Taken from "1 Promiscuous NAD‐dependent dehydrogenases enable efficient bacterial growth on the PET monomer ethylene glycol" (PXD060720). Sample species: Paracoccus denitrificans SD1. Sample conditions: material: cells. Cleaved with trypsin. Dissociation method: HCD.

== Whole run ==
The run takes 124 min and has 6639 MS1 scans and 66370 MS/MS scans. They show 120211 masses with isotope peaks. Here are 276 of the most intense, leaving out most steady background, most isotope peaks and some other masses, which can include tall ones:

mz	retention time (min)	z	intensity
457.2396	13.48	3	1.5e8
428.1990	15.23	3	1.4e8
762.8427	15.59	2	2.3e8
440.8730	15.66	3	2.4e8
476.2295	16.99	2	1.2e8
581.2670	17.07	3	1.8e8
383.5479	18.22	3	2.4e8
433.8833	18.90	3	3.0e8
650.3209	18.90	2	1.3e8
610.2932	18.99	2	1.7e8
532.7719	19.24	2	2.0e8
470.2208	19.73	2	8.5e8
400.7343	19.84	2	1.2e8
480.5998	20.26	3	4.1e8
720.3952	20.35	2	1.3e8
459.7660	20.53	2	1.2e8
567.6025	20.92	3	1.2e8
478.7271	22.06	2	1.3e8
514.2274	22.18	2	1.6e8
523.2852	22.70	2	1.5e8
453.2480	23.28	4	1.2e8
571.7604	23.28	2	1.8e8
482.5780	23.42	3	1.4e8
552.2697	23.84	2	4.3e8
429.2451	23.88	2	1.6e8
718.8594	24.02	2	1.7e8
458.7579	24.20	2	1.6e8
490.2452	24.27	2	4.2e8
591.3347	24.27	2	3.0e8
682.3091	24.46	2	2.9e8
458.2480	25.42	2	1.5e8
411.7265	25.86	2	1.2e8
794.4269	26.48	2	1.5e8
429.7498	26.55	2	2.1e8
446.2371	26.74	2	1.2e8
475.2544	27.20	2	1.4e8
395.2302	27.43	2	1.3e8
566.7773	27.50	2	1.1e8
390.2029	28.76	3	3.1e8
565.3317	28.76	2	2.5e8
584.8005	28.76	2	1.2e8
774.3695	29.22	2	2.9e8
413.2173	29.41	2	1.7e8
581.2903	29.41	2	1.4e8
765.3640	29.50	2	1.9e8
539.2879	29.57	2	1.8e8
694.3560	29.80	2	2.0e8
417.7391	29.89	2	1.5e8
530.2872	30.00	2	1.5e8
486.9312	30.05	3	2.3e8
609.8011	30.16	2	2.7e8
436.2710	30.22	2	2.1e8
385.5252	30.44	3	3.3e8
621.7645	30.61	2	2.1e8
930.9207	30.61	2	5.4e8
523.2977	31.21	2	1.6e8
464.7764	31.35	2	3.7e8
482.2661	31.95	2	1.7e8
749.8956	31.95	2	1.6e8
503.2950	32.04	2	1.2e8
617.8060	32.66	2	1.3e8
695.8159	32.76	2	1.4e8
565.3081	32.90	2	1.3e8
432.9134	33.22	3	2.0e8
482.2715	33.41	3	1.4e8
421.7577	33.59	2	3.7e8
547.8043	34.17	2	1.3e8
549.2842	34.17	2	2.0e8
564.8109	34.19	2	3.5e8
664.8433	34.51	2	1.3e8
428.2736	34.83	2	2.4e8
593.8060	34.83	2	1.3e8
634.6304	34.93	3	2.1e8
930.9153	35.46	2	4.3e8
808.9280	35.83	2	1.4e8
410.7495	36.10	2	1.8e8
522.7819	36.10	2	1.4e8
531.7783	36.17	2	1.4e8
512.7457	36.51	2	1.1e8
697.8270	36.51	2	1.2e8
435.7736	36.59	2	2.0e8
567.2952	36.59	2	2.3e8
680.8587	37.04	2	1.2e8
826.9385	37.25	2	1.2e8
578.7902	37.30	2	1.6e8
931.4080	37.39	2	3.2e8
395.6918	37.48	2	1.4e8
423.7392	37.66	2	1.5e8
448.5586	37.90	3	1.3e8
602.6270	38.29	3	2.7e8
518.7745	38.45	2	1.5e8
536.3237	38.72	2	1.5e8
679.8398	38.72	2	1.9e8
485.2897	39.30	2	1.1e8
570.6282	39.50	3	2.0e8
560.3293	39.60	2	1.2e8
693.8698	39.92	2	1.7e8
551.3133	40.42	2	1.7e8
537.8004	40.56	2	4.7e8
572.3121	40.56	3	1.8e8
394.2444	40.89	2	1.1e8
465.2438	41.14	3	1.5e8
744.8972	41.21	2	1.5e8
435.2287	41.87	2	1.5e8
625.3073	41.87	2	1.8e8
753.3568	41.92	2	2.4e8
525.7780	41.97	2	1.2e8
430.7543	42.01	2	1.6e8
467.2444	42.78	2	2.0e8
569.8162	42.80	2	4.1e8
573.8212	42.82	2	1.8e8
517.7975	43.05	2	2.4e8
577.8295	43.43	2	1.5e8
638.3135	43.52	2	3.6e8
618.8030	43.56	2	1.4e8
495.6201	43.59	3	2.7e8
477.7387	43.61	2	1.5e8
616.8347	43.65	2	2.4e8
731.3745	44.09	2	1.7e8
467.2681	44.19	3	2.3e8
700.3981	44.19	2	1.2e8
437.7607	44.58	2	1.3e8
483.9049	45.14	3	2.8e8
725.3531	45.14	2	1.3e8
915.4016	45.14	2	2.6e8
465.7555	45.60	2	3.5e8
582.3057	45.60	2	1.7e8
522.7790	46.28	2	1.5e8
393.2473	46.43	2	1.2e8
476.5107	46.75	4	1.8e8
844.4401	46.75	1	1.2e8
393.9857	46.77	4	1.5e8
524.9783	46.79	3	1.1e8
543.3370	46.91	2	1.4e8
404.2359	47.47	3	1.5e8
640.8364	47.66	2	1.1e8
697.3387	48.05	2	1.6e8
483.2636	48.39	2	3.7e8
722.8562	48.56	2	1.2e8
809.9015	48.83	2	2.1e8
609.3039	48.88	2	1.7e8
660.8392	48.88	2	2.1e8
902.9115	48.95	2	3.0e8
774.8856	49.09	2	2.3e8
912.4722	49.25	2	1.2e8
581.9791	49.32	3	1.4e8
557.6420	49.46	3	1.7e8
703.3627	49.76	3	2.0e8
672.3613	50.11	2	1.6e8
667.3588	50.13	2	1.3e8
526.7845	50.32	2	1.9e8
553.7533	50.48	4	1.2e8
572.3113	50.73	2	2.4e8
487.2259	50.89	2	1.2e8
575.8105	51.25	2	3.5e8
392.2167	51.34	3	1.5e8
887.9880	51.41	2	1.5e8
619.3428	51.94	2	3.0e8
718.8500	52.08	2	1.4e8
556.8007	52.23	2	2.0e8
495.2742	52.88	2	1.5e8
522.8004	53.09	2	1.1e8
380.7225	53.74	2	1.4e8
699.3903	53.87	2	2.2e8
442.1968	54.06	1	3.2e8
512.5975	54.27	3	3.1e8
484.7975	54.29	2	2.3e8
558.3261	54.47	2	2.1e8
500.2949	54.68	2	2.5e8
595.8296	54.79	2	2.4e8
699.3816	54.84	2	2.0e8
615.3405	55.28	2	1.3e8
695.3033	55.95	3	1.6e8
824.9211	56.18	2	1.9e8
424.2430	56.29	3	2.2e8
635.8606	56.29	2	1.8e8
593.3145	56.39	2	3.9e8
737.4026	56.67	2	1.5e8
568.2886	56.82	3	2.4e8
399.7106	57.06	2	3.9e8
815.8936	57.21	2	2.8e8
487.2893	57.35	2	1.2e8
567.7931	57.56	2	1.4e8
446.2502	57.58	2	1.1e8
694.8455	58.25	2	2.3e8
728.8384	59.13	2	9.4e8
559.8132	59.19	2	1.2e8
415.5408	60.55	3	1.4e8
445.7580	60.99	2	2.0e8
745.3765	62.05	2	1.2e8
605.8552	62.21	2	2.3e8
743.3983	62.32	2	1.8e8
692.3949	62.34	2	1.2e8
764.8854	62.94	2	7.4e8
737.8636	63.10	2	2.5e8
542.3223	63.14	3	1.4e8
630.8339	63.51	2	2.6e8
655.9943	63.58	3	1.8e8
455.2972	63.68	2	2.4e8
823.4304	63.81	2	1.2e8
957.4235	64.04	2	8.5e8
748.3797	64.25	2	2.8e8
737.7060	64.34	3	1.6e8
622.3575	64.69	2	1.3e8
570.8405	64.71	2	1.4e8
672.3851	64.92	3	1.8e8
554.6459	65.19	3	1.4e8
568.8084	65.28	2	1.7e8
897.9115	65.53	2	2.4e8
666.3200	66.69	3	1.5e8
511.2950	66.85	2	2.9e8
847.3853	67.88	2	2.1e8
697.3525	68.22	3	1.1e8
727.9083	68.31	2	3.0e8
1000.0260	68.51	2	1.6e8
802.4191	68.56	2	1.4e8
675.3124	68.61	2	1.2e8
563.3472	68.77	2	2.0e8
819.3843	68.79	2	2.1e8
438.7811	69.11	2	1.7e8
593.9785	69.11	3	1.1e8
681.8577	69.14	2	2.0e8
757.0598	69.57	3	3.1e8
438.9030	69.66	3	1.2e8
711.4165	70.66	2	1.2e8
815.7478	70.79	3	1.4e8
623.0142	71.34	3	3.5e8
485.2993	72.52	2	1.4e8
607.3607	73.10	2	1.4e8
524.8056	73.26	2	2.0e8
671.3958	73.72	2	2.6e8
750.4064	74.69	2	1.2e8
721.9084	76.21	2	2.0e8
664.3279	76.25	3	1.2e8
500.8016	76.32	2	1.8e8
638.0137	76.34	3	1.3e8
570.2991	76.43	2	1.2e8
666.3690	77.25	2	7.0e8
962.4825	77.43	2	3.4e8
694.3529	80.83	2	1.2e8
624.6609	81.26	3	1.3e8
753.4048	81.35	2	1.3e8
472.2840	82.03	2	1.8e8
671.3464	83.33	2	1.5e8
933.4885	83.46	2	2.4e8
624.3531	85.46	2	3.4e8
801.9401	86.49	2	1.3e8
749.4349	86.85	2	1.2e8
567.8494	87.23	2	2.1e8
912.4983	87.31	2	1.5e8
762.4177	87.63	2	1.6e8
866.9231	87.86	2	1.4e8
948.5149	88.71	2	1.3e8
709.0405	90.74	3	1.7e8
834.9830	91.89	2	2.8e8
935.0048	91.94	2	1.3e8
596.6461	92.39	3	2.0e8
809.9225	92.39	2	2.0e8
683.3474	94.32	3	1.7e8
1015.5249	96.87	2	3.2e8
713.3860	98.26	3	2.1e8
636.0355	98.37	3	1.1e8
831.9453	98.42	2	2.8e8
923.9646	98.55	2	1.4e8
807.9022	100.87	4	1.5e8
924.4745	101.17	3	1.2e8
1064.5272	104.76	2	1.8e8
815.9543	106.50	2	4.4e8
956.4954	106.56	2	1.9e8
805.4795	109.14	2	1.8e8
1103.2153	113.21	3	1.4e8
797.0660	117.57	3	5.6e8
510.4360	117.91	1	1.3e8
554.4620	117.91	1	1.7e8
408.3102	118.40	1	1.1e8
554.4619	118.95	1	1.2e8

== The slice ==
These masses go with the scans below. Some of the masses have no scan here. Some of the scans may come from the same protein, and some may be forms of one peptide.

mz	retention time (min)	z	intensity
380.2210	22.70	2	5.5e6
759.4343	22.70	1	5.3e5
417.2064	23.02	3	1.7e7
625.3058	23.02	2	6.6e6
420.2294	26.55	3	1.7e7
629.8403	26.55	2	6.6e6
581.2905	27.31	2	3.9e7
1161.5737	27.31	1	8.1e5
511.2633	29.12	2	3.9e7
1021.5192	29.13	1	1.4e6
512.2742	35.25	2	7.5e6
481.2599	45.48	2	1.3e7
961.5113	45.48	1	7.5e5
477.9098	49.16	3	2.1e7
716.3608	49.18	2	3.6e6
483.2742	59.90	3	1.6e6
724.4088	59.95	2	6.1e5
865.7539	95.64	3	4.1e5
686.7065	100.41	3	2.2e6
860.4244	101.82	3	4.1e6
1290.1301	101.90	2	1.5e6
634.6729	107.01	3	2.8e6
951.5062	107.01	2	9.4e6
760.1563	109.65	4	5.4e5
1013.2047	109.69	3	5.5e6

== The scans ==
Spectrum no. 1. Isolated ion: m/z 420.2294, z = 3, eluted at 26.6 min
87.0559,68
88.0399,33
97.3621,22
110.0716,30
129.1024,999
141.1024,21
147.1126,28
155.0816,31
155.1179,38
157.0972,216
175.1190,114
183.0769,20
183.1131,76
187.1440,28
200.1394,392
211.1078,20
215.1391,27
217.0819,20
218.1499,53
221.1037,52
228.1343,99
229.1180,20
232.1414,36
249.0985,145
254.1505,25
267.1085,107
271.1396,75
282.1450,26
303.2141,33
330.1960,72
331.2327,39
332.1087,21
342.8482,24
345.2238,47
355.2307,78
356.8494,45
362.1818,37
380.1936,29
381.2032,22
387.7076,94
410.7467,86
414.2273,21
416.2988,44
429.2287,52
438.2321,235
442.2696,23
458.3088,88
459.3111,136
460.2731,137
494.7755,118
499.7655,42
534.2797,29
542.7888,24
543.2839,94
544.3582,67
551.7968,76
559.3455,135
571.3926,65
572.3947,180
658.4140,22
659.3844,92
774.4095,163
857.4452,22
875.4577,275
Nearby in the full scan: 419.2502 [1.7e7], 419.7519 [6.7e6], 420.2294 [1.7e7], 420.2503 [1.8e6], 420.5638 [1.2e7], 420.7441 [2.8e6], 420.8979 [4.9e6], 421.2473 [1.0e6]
First choice: GVNLTDDQLKR - very high, 99%
Fragment matches:
- a2, 129.1024
- y3-NH3 2+, 200.1394
- y7, 875.4577
- y7 2+, 438.2321
- b2, 157.0972
- y6, 774.4095
- y8 2+, 494.7755
- y1, 175.1190
- internal NL, 228.1343
- y6 2+, 387.7076
- y9-NH3 2+, 543.2839
- y5, 659.3844
- y9 2+, 551.7968
- b3, 271.1396
- y5 2+, 330.1960
- imm(N), 87.0559
- y4, 544.3582
- y7-H2O 2+, 429.2287
- y3, 416.2988
- imm(D), 88.0399
- y2, 303.2141
- internal LT-CO, 187.1440
- internal LT, 215.1391
- b10 2+, 542.7888
- y7-H2O, 857.4452
- internal TDD, 332.1087
- precursor-H2O 3+, 414.2273
- internal TD, 217.0819
Likely co-fragmented peptide: EHILLGR, charge 2, m/z 419.25; its peaks: y2 232.1414, b2 267.1085, y3 345.2238, b3 380.1936, y4 458.3088, y5 571.3926

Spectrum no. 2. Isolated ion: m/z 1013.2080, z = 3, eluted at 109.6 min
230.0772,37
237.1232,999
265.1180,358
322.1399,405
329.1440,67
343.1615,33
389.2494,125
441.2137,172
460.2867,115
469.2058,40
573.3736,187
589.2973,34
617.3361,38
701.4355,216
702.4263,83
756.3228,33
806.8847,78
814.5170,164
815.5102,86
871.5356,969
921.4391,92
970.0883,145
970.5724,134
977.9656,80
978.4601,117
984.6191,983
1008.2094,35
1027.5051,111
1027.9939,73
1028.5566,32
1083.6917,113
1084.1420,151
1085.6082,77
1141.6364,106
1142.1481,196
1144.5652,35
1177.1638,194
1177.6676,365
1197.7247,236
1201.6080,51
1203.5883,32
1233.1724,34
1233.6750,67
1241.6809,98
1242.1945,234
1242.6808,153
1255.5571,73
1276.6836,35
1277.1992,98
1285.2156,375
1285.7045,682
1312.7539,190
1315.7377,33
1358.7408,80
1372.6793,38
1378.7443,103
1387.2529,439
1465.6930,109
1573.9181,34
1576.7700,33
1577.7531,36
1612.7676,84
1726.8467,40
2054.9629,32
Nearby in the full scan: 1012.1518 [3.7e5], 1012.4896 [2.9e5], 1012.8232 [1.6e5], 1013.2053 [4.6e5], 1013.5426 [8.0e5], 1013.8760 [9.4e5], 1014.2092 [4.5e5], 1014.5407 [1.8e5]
First choice: TYGFSEADLDRPIFIDNVLGLQIATIR - very high, 99%
Fragment matches:
- a2, 237.1232
- y9, 984.6191
- y8, 871.5356
- y25 2+, 1387.2529
- b3, 322.1399
- y23 2+, 1285.2156
- y21 2+ isotope, 1177.6676
- b2, 265.1180
- y11, 1197.7247
- y6, 701.4355
- y20 2+ isotope, 1142.1481
- y21 2+, 1177.1638
- y12, 1312.7539
- y5, 573.3736
- a4, 441.2137
- y7, 814.5170
- y19 2+, 1084.1420
- y17 2+, 970.0883
- y3, 389.2494
- b17 2+ isotope, 978.4601
- y4, 460.2867
- y10, 1083.6917
- b18 2+, 1027.5051
- b13, 1465.6930
- y20 2+, 1141.6364
- y25-NH3 2+, 1378.7443
- y22 2+, 1241.6809
- b14, 1612.7676
- y24 2+, 1358.7408
- b17 2+, 977.9656
- b14 2+, 806.8847
- b11, 1255.5571
- internal DNV, 329.1440
- y22-NH3 2+ isotope, 1233.6750
- b4, 469.2058
- internal DN, 230.0772
- y23-NH3 2+, 1276.6836
- y22-NH3 2+, 1233.1724
- internal IDN, 343.1615
- b7, 756.3228

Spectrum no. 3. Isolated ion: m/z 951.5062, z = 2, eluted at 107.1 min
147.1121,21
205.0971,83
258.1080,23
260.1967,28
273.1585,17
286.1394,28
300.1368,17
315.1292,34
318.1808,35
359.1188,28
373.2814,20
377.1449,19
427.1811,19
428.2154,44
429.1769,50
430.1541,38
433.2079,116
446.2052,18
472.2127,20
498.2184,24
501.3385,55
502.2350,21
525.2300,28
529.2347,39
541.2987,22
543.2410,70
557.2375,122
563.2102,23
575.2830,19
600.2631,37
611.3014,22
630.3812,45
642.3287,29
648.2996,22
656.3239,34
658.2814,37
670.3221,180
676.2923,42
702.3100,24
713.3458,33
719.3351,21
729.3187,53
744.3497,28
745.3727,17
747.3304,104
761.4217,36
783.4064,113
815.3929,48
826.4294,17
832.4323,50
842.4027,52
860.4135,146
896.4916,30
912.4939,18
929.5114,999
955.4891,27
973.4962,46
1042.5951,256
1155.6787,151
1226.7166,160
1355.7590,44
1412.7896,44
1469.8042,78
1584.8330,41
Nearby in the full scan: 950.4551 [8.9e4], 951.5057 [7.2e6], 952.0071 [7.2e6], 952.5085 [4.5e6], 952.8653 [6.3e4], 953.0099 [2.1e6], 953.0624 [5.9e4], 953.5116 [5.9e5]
First choice: FGLDGGEALIPAMEQIIK - very high, 99%
Fragment matches:
- y8, 929.5114
- y9, 1042.5951
- internal PAMEQI, 670.3221
- y11, 1226.7166
- y10, 1155.6787
- b9, 860.4135
- internal PAMEQ, 557.2375
- b4, 433.2079
- b8, 747.3304
- b2, 205.0971
- y14, 1469.8042
- y4, 501.3385
- b8-H2O, 729.3187
- b9-H2O, 842.4027
- internal PAME, 429.1769
- b10, 973.4962
- y5, 630.3812
- y13, 1412.7896
- y12, 1355.7590
- b7, 676.2923
- y15, 1584.8330
- b6-H2O, 529.2347
- b7-H2O, 658.2814
- y6, 761.4217
- b3, 318.1808
- internal GGEA, 315.1292
- y2, 260.1967
- internal GLD, 286.1394
- internal DGGE, 359.1188
- b10-H2O, 955.4891
- internal EQ, 258.1080
- a7, 648.2996
- y1, 147.1121
- a8, 719.3351
- internal MEQI, 502.2350
- y3, 373.2814
- internal PAM, 300.1368

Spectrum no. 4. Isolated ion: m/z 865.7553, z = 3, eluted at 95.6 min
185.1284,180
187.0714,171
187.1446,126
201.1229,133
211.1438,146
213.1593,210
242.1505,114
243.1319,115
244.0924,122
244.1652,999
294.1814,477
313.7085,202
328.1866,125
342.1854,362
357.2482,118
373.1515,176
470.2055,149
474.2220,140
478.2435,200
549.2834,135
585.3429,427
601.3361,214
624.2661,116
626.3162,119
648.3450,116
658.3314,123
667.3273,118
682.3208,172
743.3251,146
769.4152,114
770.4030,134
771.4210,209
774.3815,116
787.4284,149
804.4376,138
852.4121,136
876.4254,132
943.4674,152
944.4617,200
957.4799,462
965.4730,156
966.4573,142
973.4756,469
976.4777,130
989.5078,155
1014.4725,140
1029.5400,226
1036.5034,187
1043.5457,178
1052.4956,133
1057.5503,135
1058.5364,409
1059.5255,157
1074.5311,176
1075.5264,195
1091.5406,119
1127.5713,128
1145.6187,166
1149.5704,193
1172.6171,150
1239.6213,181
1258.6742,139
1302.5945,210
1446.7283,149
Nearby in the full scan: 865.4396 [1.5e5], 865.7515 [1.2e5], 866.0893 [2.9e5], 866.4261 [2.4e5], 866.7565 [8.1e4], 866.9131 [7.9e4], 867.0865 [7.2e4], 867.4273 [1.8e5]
First choice: ADWPPVPADDTTAALTGEWPM[Oxidation]LPK - high, 85% / something unlisted - very low, 15%
Fragment matches:
- y2, 244.1652
- internal PPV, 294.1814
- y8, 973.4756
- y5, 601.3361
- y8-H2O 2+, 478.2435
- y9 isotope, 1075.5264
- y9, 1074.5311
- b3, 373.1515
- b2, 187.0714
- y18 2+, 965.4730
- b4, 470.2055
- y6, 787.4284
- y11, 1258.6742
- y6-NH3, 770.4030
- y3, 357.2482

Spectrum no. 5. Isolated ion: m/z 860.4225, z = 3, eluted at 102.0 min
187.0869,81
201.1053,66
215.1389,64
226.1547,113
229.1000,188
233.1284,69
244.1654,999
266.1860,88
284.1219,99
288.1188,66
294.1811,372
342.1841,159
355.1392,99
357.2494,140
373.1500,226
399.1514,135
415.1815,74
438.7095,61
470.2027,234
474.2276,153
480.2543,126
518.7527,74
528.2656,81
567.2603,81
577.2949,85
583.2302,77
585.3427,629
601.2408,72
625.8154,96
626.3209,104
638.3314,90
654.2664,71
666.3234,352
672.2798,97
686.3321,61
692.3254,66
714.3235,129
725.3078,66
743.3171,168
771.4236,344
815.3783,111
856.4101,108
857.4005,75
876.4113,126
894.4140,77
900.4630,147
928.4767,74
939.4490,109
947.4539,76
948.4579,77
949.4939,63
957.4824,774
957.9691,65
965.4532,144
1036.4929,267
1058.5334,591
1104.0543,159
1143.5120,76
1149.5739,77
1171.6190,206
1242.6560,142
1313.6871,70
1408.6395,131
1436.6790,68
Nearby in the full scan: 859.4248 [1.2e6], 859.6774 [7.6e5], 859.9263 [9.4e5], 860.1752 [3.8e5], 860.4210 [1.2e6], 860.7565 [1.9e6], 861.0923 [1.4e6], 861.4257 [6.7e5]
Against scan 4, the neutral mass is about 16.00 Da lighter. Shared peaks include that scan's b3, b4, y2 and y3. Shifted by that mass: scan 4's y5 to 585.3427, y6 to 771.4236, y8 to 957.4824, y9 to 1058.5334, y11 to 1242.6560.
First choice: ADWPPVPADDTTAALTGEWPMLPK - very high, 99%
Fragment matches:
- y2, 244.1654
- y8, 957.4824
- y5, 585.3427
- y9, 1058.5334
- internal PPV, 294.1811
- b6, 666.3234
- y6, 771.4236
- b4, 470.2027
- b3, 373.1500
- y10, 1171.6190
- internal PM, 229.1000
- y21 2+, 1104.0543
- internal PML, 342.1841
- y7, 900.4630
- y11, 1242.6560
- y3, 357.2494
- internal PADD, 399.1514
- b14, 1408.6395
- y2-H2O, 226.1547
- b3-H2O, 355.1392
- internal PAD, 284.1219
- a6, 638.3314
- internal PPVPAD, 577.2949
- b5, 567.2603
- internal WPML, 528.2656
- y18-H2O 2+, 948.4579
- internal WPM, 415.1815
- y12, 1313.6871
- internal TGE, 288.1188
- internal PM-CO, 201.1053
- internal LT, 215.1389

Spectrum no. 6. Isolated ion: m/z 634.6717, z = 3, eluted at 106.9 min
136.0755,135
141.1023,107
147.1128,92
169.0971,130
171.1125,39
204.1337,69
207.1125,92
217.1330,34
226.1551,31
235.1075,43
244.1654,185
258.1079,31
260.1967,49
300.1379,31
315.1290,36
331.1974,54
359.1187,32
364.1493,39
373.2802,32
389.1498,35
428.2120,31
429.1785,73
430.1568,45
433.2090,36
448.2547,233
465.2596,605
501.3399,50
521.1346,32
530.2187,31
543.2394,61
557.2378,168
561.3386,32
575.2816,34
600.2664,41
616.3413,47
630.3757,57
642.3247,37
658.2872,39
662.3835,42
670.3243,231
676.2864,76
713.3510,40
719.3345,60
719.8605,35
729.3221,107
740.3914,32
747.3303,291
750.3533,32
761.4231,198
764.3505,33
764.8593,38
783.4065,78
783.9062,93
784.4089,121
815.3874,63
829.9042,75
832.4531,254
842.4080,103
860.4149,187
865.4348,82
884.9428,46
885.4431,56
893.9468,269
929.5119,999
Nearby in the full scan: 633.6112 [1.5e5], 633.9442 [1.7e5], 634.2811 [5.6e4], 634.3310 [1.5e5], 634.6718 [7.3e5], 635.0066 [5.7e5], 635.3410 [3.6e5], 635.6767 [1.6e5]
The same neutral mass as scan 3, at another charge and at about the same time. The peaks in common include that scan's b9, y1, y2, y3, y4, y5, y6 and y8.
First choice: FGLDGGEALIPAMEQIIK - very high, 99%
Fragment matches:
- y8, 929.5119
- y8 2+, 465.2596
- b8, 747.3303
- y7, 832.4531
- internal PAMEQI, 670.3243
- y6, 761.4231
- b9, 860.4149
- internal PAMEQ, 557.2378
- internal PA, 169.0971
- y15-NH3 2+, 784.4089
- internal PA-CO, 141.1023
- b8-H2O, 729.3221
- b9-H2O, 842.4080
- y15-H2O 2+, 783.9062
- y1, 147.1128
- internal PAME, 429.1785
- a8, 719.3345
- y5, 630.3757
- y4, 501.3399
- y2, 260.1967
- b7-H2O, 658.2872
- internal GL, 171.1125
- internal GGEA, 315.1290
- b4, 433.2090
- internal MEQ, 389.1498
- internal DGGE, 359.1187
- y3, 373.2802
- internal PAM, 300.1379
- internal EQ, 258.1079

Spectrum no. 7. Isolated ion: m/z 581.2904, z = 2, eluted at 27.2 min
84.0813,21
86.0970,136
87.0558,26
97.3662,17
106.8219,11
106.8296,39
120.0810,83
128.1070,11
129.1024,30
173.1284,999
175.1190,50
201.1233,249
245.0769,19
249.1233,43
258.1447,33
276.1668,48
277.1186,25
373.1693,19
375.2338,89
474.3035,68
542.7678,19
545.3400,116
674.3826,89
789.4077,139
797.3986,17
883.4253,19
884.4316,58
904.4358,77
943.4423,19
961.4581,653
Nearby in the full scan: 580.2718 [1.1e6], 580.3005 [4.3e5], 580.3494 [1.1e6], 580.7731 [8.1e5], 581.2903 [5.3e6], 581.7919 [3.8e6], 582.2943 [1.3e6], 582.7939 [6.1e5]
First choice: SLGDDEAVVTR - very high, 99%
Fragment matches:
- a2, 173.1284
- y9, 961.4581
- b2, 201.1233
- y7, 789.4077
- imm(L/I), 86.0970
- y5, 545.3400
- y6, 674.3826
- y3, 375.2338
- y8, 904.4358
- y4, 474.3035
- y1, 175.1190
- y2, 276.1668
- b3, 258.1447
- b4, 373.1693
- y9-H2O, 943.4423
- internal DE, 245.0769

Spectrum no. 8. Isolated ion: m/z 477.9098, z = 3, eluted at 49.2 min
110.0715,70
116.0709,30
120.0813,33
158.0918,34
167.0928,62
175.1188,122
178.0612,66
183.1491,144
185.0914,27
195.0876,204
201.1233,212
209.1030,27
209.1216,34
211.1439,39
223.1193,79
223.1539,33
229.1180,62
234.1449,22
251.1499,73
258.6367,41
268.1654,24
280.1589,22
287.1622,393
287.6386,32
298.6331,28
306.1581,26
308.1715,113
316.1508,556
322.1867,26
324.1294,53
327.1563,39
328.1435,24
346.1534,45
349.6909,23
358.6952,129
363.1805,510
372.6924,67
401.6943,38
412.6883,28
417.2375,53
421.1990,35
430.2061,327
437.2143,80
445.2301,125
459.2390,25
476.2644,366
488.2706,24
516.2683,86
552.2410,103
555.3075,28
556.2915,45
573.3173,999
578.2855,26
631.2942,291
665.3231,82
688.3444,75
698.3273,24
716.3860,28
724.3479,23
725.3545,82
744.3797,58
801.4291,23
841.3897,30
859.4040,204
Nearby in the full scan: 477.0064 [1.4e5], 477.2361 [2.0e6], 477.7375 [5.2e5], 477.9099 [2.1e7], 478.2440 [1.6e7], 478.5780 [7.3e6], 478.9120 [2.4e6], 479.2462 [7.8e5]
First choice: GHLHADLDPLGMR - very high, 99%
Fragment matches:
- y5, 573.3173
- b6 2+, 316.1508
- y3, 363.1805
- y5 2+, 287.1622
- y4, 476.2644
- b8 2+, 430.2061
- b6, 631.2942
- internal DL-CO, 201.1233
- b2, 195.0876
- b8, 859.4040
- internal PL-CO, 183.1491
- b4, 445.2301
- y1, 175.1188
- b3, 308.1715
- b5, 516.2683
- internal LHAD, 437.2143
- b4 2+, 223.1193
- y6, 688.3444
- internal HL, 251.1499
- imm(H), 110.0715
- b7 2+, 372.6924
- internal DL, 229.1180
- a2, 167.0928
- b7, 744.3797
- a4, 417.2375
- internal HAD, 324.1294
- y5-NH3, 556.2915
- y3-NH3, 346.1534
- b5 2+, 258.6367
- internal PL, 211.1439
- b8-H2O 2+, 421.1990
- y1-NH3, 158.0918
- internal HL-CO, 223.1539
- b8-H2O, 841.3897
- a7, 716.3860
- internal HA, 209.1030
- y2, 306.1581
- internal LHA, 322.1867
- y4-NH3, 459.2390
- a5, 488.2706
- internal PLG, 268.1654
- y7, 801.4291

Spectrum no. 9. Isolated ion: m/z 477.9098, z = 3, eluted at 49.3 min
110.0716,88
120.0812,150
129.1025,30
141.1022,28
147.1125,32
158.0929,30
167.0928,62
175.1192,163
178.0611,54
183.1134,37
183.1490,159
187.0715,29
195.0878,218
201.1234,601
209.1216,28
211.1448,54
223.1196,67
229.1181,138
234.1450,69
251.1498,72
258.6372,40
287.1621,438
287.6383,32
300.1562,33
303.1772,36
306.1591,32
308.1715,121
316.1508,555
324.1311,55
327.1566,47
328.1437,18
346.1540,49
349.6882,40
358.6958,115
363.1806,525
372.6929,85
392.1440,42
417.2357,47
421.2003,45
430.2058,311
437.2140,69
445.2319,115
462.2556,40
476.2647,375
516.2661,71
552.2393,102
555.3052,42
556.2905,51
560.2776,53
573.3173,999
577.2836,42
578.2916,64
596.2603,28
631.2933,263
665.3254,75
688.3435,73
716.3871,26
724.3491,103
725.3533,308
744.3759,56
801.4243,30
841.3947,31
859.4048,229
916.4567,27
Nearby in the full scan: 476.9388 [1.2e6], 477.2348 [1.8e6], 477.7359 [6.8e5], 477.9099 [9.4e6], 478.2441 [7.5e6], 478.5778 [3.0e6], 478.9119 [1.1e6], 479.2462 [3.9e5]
Same precursor as scan 8 and at about the same time. The peaks in common include scan 8's y1, y2, y3, y4, y5, y5 2+, y6 and y7.
First choice: GHLHADLDPLGMR - very high, 99%
Fragment matches:
- y5, 573.3173
- internal DL-CO, 201.1234
- b6 2+, 316.1508
- y3, 363.1806
- y5 2+, 287.1621
- y4, 476.2647
- b8 2+, 430.2058
- b6, 631.2933
- b8, 859.4048
- b2, 195.0878
- y1, 175.1192
- internal PL-CO, 183.1490
- internal DL, 229.1181
- b3, 308.1715
- b4, 445.2319
- imm(H), 110.0716
- b7 2+, 372.6929
- y6, 688.3435
- internal HL, 251.1498
- b5, 516.2661
- internal LHAD, 437.2140
- b4 2+, 223.1196
- a2, 167.0928
- b7, 744.3759
- internal HAD, 324.1311
- internal PL, 211.1448
- y5-NH3, 556.2905
- y3-NH3, 346.1540
- a4, 417.2357
- b8-H2O 2+, 421.2003
- b5 2+, 258.6372
- internal ADL, 300.1562
- y2, 306.1591
- b8-H2O, 841.3947
- y1-NH3, 158.0929
- y7, 801.4243
- internal AD, 187.0715
- y8, 916.4567
- a7, 716.3871

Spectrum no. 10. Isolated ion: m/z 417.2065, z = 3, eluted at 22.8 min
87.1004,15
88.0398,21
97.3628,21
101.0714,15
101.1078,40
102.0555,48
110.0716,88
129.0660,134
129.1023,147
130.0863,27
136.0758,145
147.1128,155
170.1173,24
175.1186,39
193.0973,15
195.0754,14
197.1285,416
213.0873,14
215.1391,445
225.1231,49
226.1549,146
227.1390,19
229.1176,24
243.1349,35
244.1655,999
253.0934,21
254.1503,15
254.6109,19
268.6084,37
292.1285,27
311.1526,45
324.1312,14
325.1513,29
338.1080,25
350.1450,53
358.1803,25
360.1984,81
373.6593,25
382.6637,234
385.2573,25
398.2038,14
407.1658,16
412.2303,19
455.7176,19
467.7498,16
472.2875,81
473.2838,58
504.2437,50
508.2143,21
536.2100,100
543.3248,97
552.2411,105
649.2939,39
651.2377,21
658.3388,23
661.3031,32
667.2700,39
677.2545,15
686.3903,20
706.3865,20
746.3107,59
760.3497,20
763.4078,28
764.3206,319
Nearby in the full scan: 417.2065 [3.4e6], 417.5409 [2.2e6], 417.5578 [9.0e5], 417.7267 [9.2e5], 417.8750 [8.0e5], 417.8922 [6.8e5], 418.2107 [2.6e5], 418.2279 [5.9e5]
First choice: EIPDHGELDPK - very high, 99%
Fragment matches:
- y2, 244.1655
- a2, 215.1391
- y1, 147.1128
- y1-H2O, 129.1023
- y2-H2O, 226.1549
- internal PDHGE, 536.2100
- imm(H), 110.0716
- internal PDH, 350.1450
- y9 2+, 504.2437
- b2-H2O, 225.1231
- a1, 102.0555
- imm(K), 101.1078
- b6, 649.2939
- b2, 243.1349
- b6 2+, 325.1513
- y1-NH3, 130.0863
- internal LD, 229.1176
- y6, 658.3388
- imm(D), 88.0398
- internal DH, 253.0934
- y2-NH3, 227.1390
- y8 2+, 455.7176
- internal PDHG, 407.1658
- internal HGE, 324.1312
- y7 2+, 398.2038
- internal PD, 213.0873

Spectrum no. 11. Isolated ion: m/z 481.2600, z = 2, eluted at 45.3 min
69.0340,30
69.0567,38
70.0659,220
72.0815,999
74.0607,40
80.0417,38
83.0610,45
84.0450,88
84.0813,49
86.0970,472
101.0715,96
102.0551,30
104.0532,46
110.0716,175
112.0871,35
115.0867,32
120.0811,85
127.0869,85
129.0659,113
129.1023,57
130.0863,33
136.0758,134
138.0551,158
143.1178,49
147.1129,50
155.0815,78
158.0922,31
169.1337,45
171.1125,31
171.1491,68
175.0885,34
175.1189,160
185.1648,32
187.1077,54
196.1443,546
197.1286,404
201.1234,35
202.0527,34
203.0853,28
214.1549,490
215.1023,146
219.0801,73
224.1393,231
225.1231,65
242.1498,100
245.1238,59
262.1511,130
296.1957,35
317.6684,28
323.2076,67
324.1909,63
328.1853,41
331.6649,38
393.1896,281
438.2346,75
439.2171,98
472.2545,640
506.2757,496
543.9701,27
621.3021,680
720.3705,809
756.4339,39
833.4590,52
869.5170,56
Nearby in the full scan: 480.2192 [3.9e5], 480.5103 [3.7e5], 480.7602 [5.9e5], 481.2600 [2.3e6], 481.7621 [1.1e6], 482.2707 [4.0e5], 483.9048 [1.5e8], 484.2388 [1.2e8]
First choice: QIVDLMSR - very high, 99%
Fragment matches:
- imm(V), 72.0815
- y6, 720.3705
- y5, 621.3021
- precursor-H2O 2+, 472.2545
- y4, 506.2757
- a2, 214.1549
- imm(L/I), 86.0970
- y3, 393.1896
- b2-H2O, 224.1393
- y1, 175.1189
- internal VD, 215.1023
- y2, 262.1511
- b2, 242.1498
- b4-NH3, 439.2171
- a1, 101.0715
- imm(Q-NH3), 84.0450
- b4-H2O, 438.2346
- internal MS, 219.0801
- b3-H2O, 323.2076
- b2-NH3, 225.1231
- b3-NH3, 324.1909
- y2-NH3, 245.1238
- internal VD-CO, 187.1077
- y7, 833.4590
- imm(M), 104.0532
- internal IVD, 328.1853
- imm(R-NH3), 112.0871
- y1-NH3, 158.0922

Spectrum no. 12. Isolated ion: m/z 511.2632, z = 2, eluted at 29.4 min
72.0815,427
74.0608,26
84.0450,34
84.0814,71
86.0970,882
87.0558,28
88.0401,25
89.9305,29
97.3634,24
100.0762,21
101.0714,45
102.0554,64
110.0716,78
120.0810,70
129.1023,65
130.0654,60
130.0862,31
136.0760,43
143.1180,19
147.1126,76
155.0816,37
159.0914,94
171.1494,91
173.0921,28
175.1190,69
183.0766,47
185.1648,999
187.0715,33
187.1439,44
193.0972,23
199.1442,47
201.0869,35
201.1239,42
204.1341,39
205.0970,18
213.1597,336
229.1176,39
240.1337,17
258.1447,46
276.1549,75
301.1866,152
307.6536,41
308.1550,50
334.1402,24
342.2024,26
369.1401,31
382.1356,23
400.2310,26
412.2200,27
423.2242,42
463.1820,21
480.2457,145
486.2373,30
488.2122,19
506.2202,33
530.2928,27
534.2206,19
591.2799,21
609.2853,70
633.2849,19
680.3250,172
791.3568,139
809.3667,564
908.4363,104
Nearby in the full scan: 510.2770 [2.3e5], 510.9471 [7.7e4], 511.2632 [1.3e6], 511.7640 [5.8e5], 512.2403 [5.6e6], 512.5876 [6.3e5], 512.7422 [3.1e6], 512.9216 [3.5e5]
First choice: LVEAEGFEK - very high, 99%
Fragment matches:
- a2, 185.1648
- imm(L/I), 86.0970
- y7, 809.3667
- imm(V), 72.0815
- b2, 213.1597
- y6, 680.3250
- y4, 480.2457
- y7-H2O, 791.3568
- y8, 908.4363
- y1, 147.1126
- y2, 276.1549
- imm(K-NH3), 84.0814
- imm(F), 120.0810
- y5, 609.2853
- y1-H2O, 129.1023
- imm(E), 102.0554
- internal EA-H2O, 183.0766
- y2-H2O, 258.1447
- y3, 423.2242
- internal VE-CO, 201.1239
- internal VE, 229.1176
- internal EA, 201.0869
- imm(E-H2O), 84.0450
- internal EG, 187.0715
- y1-NH3, 130.0862
- internal EA-CO, 173.0921
- b3, 342.2024
- internal EGF, 334.1402
- y5-H2O, 591.2799
- internal EGFE, 463.1820
- internal GF, 205.0970

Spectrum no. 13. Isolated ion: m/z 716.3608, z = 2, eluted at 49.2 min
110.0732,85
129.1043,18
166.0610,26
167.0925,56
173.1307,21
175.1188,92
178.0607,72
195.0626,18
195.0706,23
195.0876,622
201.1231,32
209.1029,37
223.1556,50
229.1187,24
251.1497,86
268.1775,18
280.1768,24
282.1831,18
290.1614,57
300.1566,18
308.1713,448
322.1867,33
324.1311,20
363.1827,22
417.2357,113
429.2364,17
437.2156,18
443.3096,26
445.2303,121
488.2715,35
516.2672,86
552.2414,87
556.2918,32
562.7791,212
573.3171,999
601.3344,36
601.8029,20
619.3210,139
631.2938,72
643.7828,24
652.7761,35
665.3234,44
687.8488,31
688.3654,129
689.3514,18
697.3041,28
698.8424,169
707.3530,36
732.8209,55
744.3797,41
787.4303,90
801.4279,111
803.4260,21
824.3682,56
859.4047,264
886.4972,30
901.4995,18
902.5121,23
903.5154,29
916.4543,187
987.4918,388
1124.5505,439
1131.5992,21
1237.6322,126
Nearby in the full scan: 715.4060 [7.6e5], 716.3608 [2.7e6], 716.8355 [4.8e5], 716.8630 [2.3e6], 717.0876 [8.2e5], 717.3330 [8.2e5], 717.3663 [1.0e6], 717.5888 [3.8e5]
The same neutral mass as scan 8, at another charge and at about the same time. The peaks in common include scan 8's b5, b6, b7, b8, y1, y3, y5 and y7.
First choice: GHLHADLDPLGMR - very high, 99%
Fragment matches:
- y5, 573.3171
- b2, 195.0876
- b3, 308.1713
- y10, 1124.5505
- y9, 987.4918
- b8, 859.4047
- y10 2+, 562.7791
- y8, 916.4543
- y11 2+, 619.3210
- y11, 1237.6322
- b4, 445.2303
- a4, 417.2357
- y7, 801.4279
- y1, 175.1188
- b5, 516.2672
- internal HL, 251.1497
- imm(H), 110.0732
- b6, 631.2938
- b3-H2O, 290.1614
- a2, 167.0925
- internal HL-CO, 223.1556
- b7, 744.3797
- internal HA, 209.1029
- precursor-H2O 2+, 707.3530
- a5, 488.2715
- internal LHA, 322.1867
- y5-NH3, 556.2918
- internal DL-CO, 201.1231
- y12 2+, 687.8488
- internal DL, 229.1187
- a3, 280.1768
- y3, 363.1827
- internal HAD, 324.1311
- internal LHAD, 437.2156
- internal ADL, 300.1566

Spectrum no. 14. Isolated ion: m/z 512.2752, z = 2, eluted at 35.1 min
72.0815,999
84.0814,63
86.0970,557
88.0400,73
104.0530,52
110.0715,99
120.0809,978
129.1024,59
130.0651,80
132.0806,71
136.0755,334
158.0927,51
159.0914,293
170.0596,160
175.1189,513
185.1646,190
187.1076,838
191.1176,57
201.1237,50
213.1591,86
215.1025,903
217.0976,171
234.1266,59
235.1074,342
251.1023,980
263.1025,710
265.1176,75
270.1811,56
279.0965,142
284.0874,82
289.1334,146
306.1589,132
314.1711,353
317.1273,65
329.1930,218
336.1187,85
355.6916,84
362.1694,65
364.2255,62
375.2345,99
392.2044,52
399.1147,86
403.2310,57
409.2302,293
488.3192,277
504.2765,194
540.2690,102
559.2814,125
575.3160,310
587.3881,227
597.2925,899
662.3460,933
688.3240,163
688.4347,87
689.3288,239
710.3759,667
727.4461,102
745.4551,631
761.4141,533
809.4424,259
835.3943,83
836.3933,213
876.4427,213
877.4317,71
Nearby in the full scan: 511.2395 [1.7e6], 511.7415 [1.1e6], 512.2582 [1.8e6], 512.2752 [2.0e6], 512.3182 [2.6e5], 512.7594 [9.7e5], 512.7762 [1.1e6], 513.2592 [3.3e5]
First choice: DVVIGMPHR - very high, 99%
Fragment matches:
- imm(V), 72.0815
- b2, 215.1025
- y5, 597.2925
- a2, 187.1076
- y6, 710.3759
- imm(L/I), 86.0970
- y1, 175.1189
- b3, 314.1711
- y3, 409.2302
- y7, 809.4424
- y4, 540.2690
- imm(H), 110.0715
- y6 2+, 355.6916
- a1, 88.0400
- internal VIG, 270.1811
- imm(M), 104.0530
- y3-NH3, 392.2044
- y1-NH3, 158.0927
Likely co-fragmented peptide: FDVSATVER, charge 2, m/z 512.26; its peaks: b2 263.1025, b3 362.1694, y3 403.2310, y4 504.2765, y5 575.3160, y6 662.3460, y7 761.4141, y8 876.4427

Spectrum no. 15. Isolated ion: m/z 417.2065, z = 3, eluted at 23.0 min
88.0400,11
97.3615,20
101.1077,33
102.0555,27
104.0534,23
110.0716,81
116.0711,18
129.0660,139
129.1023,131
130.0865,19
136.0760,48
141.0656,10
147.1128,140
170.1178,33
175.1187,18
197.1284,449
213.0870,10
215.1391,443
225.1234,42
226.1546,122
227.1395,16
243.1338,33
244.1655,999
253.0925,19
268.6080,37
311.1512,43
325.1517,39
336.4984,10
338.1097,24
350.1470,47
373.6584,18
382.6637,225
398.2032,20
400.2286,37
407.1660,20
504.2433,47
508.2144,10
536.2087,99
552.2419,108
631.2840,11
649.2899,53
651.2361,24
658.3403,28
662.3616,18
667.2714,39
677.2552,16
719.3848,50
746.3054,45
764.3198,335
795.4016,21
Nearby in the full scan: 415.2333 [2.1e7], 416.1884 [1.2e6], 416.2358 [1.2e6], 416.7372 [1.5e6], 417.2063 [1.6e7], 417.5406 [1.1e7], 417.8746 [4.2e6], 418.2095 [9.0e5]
The same precursor as scan 10 and at about the same time. Shared peaks include that scan's b2, b6, b6 2+, y1, y2, y6, y7 2+ and y9 2+.
First choice: EIPDHGELDPK - very high, 99%
Fragment matches:
- y2, 244.1655
- a2, 215.1391
- y1, 147.1128
- y1-H2O, 129.1023
- y2-H2O, 226.1546
- internal PDHGE, 536.2087
- imm(H), 110.0716
- b6, 649.2899
- internal PDH, 350.1470
- y9 2+, 504.2433
- b2-H2O, 225.1234
- b6 2+, 325.1517
- b2, 243.1338
- imm(K), 101.1077
- y6, 658.3403
- a1, 102.0555
- y7, 795.4016
- internal PDHG, 407.1660
- y7 2+, 398.2032
- y1-NH3, 130.0865
- internal DH, 253.0925
- y2-NH3, 227.1395
- b6-H2O, 631.2840
- imm(D), 88.0400
- y9 3+, 336.4984
- internal PD, 213.0870

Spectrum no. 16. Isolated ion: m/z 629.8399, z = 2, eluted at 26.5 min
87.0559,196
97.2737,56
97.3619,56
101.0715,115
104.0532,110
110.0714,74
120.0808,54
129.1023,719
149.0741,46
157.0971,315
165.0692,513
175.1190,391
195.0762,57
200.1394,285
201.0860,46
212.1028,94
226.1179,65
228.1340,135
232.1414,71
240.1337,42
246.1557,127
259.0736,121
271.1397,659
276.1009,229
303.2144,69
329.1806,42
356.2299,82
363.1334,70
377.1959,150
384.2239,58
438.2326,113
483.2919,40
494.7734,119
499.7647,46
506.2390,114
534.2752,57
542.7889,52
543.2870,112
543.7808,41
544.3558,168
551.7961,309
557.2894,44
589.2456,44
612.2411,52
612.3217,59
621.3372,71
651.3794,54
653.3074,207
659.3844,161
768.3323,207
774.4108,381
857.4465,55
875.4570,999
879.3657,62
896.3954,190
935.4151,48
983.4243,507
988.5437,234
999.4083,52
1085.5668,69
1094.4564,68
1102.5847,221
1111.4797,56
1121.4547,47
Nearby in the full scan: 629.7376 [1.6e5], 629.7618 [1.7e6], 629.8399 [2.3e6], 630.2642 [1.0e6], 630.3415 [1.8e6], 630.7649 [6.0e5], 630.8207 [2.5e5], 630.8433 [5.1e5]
The same neutral mass as scan 1, in a different charge state and at about the same time. Recurring here: scan 1's y2, y4, y5, y6, y7, y7 2+, y8 2+ and y9 2+.
First choice: GVNLTDDQLKR - very high, 99%
Fragment matches:
- y7, 875.4570
- a2, 129.1023
- b3, 271.1397
- y1, 175.1190
- y6, 774.4108
- b2, 157.0971
- y9 2+, 551.7961
- internal NL-CO, 200.1394
- y8, 988.5437
- y9, 1102.5847
- imm(N), 87.0559
- y4, 544.3558
- y5, 659.3844
- internal NL, 228.1340
- y8 2+, 494.7734
- imm(Q), 101.0715
- y7 2+, 438.2326
- y9-NH3 2+, 543.2870
- a4, 356.2299
- y9-NH3, 1085.5668
- y2, 303.2144
- b4, 384.2239
- b10-NH3 2+, 534.2752
- y7-H2O, 857.4465
- b10 2+, 542.7889
- internal NLT, 329.1806
Likely co-fragmented peptide: M[Oxidation]QSQDFEMAR, charge 2, m/z 629.76; its peaks: y2 246.1557, b2 276.1009, b3 363.1334, y3 377.1959, y4 506.2390, y5 653.3074, y6 768.3323, y7 896.3954, y8 983.4243, y9 1111.4797

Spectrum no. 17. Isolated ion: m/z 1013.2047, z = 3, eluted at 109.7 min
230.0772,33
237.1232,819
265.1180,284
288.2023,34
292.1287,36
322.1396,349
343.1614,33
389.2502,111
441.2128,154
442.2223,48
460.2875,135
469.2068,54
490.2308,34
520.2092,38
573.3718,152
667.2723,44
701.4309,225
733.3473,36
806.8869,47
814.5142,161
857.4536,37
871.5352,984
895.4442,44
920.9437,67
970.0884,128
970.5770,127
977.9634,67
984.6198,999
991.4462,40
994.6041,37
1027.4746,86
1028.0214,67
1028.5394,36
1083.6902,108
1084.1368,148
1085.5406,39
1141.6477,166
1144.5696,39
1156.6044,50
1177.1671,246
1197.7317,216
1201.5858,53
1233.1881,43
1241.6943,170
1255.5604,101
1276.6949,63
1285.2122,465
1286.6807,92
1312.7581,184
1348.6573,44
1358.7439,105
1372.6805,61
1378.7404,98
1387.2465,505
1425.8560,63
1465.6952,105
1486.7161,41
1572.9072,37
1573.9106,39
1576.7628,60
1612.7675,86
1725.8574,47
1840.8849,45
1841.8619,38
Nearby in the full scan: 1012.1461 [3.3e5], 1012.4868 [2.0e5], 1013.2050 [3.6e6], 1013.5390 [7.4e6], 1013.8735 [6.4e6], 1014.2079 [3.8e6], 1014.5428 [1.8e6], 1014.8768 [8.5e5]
Same precursor as scan 2 and at about the same time. The peaks in common include scan 2's y17 2+, y19 2+, y20 2+, y21 2+, y22 2+, y23 2+, y24 2+ and y25 2+.
First choice: TYGFSEADLDRPIFIDNVLGLQIATIR - very high, 99%
Fragment matches:
- y9, 984.6198
- y8, 871.5352
- a2, 237.1232
- y25 2+, 1387.2465
- y23 2+, 1285.2122
- b3, 322.1396
- b2, 265.1180
- y21 2+, 1177.1671
- y6, 701.4309
- y11, 1197.7317
- y12, 1312.7581
- y22 2+, 1241.6943
- y20 2+, 1141.6477
- y7, 814.5142
- a4, 441.2128
- y5, 573.3718
- y19 2+, 1084.1368
- y4, 460.2875
- y17 2+, 970.0884
- y3, 389.2502
- y10, 1083.6902
- b13, 1465.6952
- y24 2+, 1358.7439
- b11, 1255.5604
- y25-NH3 2+, 1378.7404
- b14, 1612.7675
- b17 2+, 977.9634
- b16 2+, 920.9437
- y13, 1425.8560
- y23-NH3 2+, 1276.6949
- b4, 469.2068
- b14 2+, 806.8869
- b15, 1725.8574
- b16, 1840.8849
- b6-H2O, 667.2723
- y14 isotope, 1573.9106
- y14, 1572.9072
- b13 2+, 733.3473
- internal GFS, 292.1287
- y2, 288.2023
- internal FIDN, 490.2308
- internal IDN, 343.1614
- internal DN, 230.0772

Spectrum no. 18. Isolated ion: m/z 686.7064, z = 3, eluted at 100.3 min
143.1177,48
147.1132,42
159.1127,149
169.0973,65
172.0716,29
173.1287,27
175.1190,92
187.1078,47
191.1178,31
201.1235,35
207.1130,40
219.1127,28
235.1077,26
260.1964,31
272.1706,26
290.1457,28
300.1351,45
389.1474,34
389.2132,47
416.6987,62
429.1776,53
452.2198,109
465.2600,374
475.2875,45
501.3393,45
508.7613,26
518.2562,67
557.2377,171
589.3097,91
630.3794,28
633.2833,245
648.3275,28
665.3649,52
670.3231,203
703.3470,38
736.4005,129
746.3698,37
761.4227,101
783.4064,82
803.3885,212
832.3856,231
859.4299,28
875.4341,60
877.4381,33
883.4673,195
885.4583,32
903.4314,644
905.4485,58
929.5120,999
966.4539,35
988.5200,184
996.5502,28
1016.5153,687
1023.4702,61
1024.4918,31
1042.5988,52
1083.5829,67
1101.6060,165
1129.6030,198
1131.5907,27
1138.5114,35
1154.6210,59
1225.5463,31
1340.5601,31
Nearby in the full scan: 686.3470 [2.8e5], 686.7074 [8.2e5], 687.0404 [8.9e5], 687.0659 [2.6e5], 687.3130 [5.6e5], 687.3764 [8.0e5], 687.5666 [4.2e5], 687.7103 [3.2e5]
Compared with scan 3, this peptide measures about 156.10 Da heavier. The peaks in common include scan 3's y1, y2, y4, y5, y6, y8 and y9. Shifted by that mass: that scan's b4 to 589.3097 (b5 here), b8 to 903.4314 (b9 here), b9 to 1016.5153 (b10 here), b10 to 1129.6030 (b11 here).
First choice: RFGLDGGEALIPAMEQIIK - very high, 99%
Fragment matches:
- y8, 929.5120
- b10, 1016.5153
- b9, 903.4314
- y8 2+, 465.2600
- internal PAMEQI, 670.3231
- b11, 1129.6030
- a10, 988.5200
- internal PAMEQ, 557.2377
- a11, 1101.6060
- b9 2+, 452.2198
- y6, 761.4227
- b5, 589.3097
- internal PA, 169.0973
- b8 2+, 416.6987
- a9, 875.4341
- internal PAME, 429.1776
- y9, 1042.5988
- y4, 501.3393
- internal PAM, 300.1351
- y1, 147.1132
- b7, 703.3470
- internal MEQ, 389.1474
- y2, 260.1964
- y5, 630.3794
- b10 2+, 508.7613

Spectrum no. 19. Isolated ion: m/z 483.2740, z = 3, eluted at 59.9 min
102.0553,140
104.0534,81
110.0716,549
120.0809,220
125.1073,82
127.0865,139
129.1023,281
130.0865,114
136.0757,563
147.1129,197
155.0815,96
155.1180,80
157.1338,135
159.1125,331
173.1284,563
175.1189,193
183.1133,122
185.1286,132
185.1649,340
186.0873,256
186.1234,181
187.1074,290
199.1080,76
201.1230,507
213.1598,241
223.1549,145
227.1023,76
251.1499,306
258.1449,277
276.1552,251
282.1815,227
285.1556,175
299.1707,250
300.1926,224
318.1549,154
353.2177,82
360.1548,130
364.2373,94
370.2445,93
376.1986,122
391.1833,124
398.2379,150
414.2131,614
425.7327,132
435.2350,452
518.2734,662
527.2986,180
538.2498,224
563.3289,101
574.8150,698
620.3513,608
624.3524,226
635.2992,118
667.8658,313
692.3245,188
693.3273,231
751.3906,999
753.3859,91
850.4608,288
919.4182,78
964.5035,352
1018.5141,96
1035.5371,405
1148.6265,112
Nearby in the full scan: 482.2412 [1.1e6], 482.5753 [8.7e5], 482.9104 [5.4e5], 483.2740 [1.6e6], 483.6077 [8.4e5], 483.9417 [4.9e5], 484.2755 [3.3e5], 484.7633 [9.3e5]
First choice: LSVLANVMGKPYR - very high, 99%
Fragment matches:
- y6, 751.3906
- y10 2+, 574.8150
- y9 2+, 518.2734
- y5, 620.3513
- imm(Y), 136.0757
- a2, 173.1284
- b2, 201.1230
- y3, 435.2350
- y9, 1035.5371
- y8, 964.5035
- internal VL-CO, 185.1649
- internal SV-CO, 159.1125
- y12 2+, 667.8658
- internal SV, 187.1074
- y7, 850.4608
- internal AN, 186.0873
- internal LAN, 299.1707
- internal VL, 213.1598
- b3-H2O, 282.1815
- y11 2+, 624.3524
- b3, 300.1926
- y1, 175.1189
- internal GK, 186.1234
- internal ANV, 285.1556
- internal VLAN, 398.2379
- internal LA-CO, 157.1338
- internal LA, 185.1286
- y7 2+, 425.7327
- y6 2+, 376.1986
- b2-H2O, 183.1133
- y10, 1148.6265
- y4, 563.3289
- y9-NH3, 1018.5141
- imm(M), 104.0534
Likely co-fragmented peptide: YLHIPEGPFDEK, charge 3, m/z 482.24; its peaks: y1 147.1129, y2 276.1552, y3 391.1833, b3 414.2131, b4 527.2986, y4 538.2498, y5 635.2992, y6 692.3245

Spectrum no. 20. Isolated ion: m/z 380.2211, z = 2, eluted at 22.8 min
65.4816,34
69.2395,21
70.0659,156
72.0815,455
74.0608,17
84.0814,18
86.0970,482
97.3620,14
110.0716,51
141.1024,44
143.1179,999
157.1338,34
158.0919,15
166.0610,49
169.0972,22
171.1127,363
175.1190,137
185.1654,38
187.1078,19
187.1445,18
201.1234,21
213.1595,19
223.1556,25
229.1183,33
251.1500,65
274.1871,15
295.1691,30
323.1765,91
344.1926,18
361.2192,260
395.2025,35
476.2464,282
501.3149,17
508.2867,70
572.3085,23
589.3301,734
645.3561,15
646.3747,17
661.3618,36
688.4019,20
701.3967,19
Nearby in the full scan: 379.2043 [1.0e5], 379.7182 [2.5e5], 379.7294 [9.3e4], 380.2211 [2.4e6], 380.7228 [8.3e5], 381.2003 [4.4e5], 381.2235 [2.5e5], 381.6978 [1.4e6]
First choice: AVLDSVR - very high, 99%
Fragment matches:
- a2, 143.1179
- y5, 589.3301
- imm(L/I), 86.0970
- imm(V), 72.0815
- b2, 171.1127
- y4, 476.2464
- y3, 361.2192
- y1, 175.1190
- internal VL-CO, 185.1654
- internal LD, 229.1183
- y5 2+, 295.1691
- y5-NH3, 572.3085
- internal SV-H2O, 169.0972
- internal LD-CO, 201.1234
- y6, 688.4019
- internal VL, 213.1595
- internal SV, 187.1078
- y3-NH3, 344.1926
- y1-NH3, 158.0919
- y2, 274.1871

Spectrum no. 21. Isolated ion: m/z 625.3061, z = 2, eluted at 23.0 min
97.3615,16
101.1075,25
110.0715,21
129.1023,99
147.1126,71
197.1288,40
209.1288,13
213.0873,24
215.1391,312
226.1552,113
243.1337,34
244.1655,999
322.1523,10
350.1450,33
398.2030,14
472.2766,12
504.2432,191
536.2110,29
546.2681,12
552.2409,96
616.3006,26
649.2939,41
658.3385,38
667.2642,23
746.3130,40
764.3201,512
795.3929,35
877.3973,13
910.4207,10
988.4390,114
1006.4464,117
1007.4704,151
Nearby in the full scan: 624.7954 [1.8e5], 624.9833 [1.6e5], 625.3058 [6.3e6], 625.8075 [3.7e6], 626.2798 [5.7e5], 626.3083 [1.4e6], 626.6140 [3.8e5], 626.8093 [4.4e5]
The same neutral mass as scan 10, at another charge and at about the same time. The peaks in common include that scan's b2, b6, y1, y2, y6, y7 2+ and y9 2+.
First choice: EIPDHGELDPK - very high, 99%
Fragment matches:
- y2, 244.1655
- a2, 215.1391
- y9 2+, 504.2432
- y9, 1007.4704
- b9, 1006.4464
- b9-H2O, 988.4390
- y2-H2O, 226.1552
- y1-H2O, 129.1023
- y1, 147.1126
- b6, 649.2939
- y6, 658.3385
- y7, 795.3929
- b2, 243.1337
- internal PDH, 350.1450
- internal PDHGE, 536.2110
- precursor-H2O 2+, 616.3006
- imm(K), 101.1075
- internal PD, 213.0873
- imm(H), 110.0715
- y7 2+, 398.2030
- y4, 472.2766
- y8, 910.4207

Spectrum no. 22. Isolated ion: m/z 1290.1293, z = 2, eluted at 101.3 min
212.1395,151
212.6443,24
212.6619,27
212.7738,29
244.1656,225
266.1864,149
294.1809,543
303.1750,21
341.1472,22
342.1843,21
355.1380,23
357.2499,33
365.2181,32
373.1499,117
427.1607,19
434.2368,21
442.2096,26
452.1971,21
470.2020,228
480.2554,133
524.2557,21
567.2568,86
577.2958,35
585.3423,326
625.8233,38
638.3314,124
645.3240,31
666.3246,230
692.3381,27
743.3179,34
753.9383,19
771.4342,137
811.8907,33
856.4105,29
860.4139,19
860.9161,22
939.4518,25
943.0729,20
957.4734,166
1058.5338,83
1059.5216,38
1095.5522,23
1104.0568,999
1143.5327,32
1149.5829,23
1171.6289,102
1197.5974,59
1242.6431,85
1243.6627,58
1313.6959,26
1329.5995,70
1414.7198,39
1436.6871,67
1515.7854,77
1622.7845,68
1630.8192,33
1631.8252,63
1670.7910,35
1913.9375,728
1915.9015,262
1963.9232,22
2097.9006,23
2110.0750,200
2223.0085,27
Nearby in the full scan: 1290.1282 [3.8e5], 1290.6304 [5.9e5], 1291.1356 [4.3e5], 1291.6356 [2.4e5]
The same neutral mass as scan 5, in a different charge state. Recurring here: scan 5's y5, y6, y8, y9, y10, y11, y12 and y21 2+.
First choice: ADWPPVPADDTTAALTGEWPMLPK - very high, 99%
Fragment matches:
- y21 2+, 1104.0568
- y18, 1913.9375
- internal PPV, 294.1809
- y5, 585.3423
- b6, 666.3246
- b4, 470.2020
- y2, 244.1656
- y20, 2110.0750
- y8, 957.4734
- y6, 771.4342
- a6, 638.3314
- b3, 373.1499
- y10, 1171.6289
- b5, 567.2568
- y11, 1242.6431
- y9, 1058.5338
- y14, 1515.7854
- b16, 1622.7845
- y15 isotope, 1631.8252
- y13, 1414.7198
- internal PPVPAD, 577.2958
- y15, 1630.8192
- y3, 357.2499
- internal PVPA, 365.2181
- b21, 2223.0085
- a4, 442.2096
- y12, 1313.6959
- b3-H2O, 355.1380
- y21-NH3 2+, 1095.5522
- b4-H2O, 452.1971
- internal PML, 342.1843

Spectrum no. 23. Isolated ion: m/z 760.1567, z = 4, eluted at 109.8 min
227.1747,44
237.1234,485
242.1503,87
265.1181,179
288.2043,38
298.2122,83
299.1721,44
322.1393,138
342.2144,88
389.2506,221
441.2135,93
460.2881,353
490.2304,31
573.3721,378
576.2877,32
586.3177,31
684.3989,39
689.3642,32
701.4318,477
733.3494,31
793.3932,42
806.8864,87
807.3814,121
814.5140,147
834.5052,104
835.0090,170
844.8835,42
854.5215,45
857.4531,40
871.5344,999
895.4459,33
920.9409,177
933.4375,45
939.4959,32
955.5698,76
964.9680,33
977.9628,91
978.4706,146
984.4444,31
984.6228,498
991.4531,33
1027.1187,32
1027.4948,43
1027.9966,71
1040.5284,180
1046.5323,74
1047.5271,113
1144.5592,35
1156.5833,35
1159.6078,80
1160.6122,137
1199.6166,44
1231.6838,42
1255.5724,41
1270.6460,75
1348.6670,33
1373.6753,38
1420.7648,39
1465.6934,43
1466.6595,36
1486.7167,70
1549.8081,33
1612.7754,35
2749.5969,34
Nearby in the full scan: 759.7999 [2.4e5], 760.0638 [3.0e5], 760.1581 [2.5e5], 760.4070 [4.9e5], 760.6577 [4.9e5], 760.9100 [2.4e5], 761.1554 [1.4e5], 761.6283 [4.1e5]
Same neutral mass as scan 2, in a different charge state and at about the same time. Recurring here: scan 2's b18 2+, y3, y4, y5, y6, y7, y8 and y9.
First choice: TYGFSEADLDRPIFIDNVLGLQIATIR - very high, 99%
Fragment matches:
- y8, 871.5344
- y9, 984.6228
- a2, 237.1234
- y6, 701.4318
- y5, 573.3721
- y4, 460.2881
- y3, 389.2506
- b2, 265.1181
- b16 2+, 920.9409
- y15-H2O 2+ isotope, 835.0090
- y7, 814.5140
- b17 2+ isotope, 978.4706
- b3, 322.1393
- b14 2+ isotope, 807.3814
- y15-H2O 2+, 834.5052
- b17 2+, 977.9628
- y6-H2O 2+, 342.2144
- internal LQ, 242.1503
- b14 2+, 806.8864
- b18 2+ isotope, 1027.9966
- internal GLQ, 299.1721
- b13, 1465.6934
- b18 2+, 1027.4948
- b11, 1255.5724
- y6-NH3, 684.3989
- y2, 288.2043
- b14, 1612.7754
- b13 2+, 733.3494
- internal FIDN, 490.2304

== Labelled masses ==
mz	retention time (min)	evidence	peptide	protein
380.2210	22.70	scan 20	AVLDSVR	2-oxoglutarate dehydrogenase E1 component (A1AZH3)
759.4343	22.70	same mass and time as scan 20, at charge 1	AVLDSVR	2-oxoglutarate dehydrogenase E1 component (A1AZH3)
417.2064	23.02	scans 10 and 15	EIPDHGELDPK	2-oxoglutarate dehydrogenase E1 component (A1AZH3)
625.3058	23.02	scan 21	EIPDHGELDPK	2-oxoglutarate dehydrogenase E1 component (A1AZH3)
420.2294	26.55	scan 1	GVNLTDDQLKR	2-oxoglutarate dehydrogenase E1 component (A1AZH3)
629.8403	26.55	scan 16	GVNLTDDQLKR	2-oxoglutarate dehydrogenase E1 component (A1AZH3)
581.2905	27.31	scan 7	SLGDDEAVVTR	2-oxoglutarate dehydrogenase E1 component (A1AZH3)
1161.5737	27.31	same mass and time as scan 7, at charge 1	SLGDDEAVVTR	2-oxoglutarate dehydrogenase E1 component (A1AZH3)
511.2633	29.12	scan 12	LVEAEGFEK	2-oxoglutarate dehydrogenase E1 component (A1AZH3)
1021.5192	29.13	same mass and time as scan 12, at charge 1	LVEAEGFEK	2-oxoglutarate dehydrogenase E1 component (A1AZH3)
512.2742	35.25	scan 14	DVVIGMPHR	2-oxoglutarate dehydrogenase E1 component (A1AZH3)
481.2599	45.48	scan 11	QIVDLMSR	2-oxoglutarate dehydrogenase E1 component (A1AZH3)
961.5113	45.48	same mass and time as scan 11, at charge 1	QIVDLMSR	2-oxoglutarate dehydrogenase E1 component (A1AZH3)
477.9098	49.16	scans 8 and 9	GHLHADLDPLGMR	2-oxoglutarate dehydrogenase E1 component (A1AZH3)
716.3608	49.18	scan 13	GHLHADLDPLGMR	2-oxoglutarate dehydrogenase E1 component (A1AZH3)
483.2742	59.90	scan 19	LSVLANVMGKPYR	2-oxoglutarate dehydrogenase E1 component (A1AZH3)
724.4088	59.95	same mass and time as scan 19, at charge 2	LSVLANVMGKPYR	2-oxoglutarate dehydrogenase E1 component (A1AZH3)
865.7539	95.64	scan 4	ADWPPVPADDTTAALTGEWPM[Oxidation]LPK	2-oxoglutarate dehydrogenase E1 component (A1AZH3)
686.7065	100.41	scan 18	RFGLDGGEALIPAMEQIIK	2-oxoglutarate dehydrogenase E1 component (A1AZH3)
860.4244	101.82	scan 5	ADWPPVPADDTTAALTGEWPMLPK	2-oxoglutarate dehydrogenase E1 component (A1AZH3)
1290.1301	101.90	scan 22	ADWPPVPADDTTAALTGEWPMLPK	2-oxoglutarate dehydrogenase E1 component (A1AZH3)
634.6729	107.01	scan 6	FGLDGGEALIPAMEQIIK	2-oxoglutarate dehydrogenase E1 component (A1AZH3)
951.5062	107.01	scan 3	FGLDGGEALIPAMEQIIK	2-oxoglutarate dehydrogenase E1 component (A1AZH3)
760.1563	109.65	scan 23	TYGFSEADLDRPIFIDNVLGLQIATIR	2-oxoglutarate dehydrogenase E1 component (A1AZH3)
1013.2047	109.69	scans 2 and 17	TYGFSEADLDRPIFIDNVLGLQIATIR	2-oxoglutarate dehydrogenase E1 component (A1AZH3)

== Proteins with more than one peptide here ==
- Scans 1, 2, 3, 4, 5, 6, 7, 8, 9, 10, 11, 12, 13, 14, 15, 16, 17, 18, 19, 20, 21, 22 and 23: 13 peptides of 2-oxoglutarate dehydrogenase E1 component (Pden_0555, A1AZH3). These scans cover residues 48-58, 68-91, 109-126, 138-196, 243-251, 262-280, 289-297 and 300-312 of its 988 residues.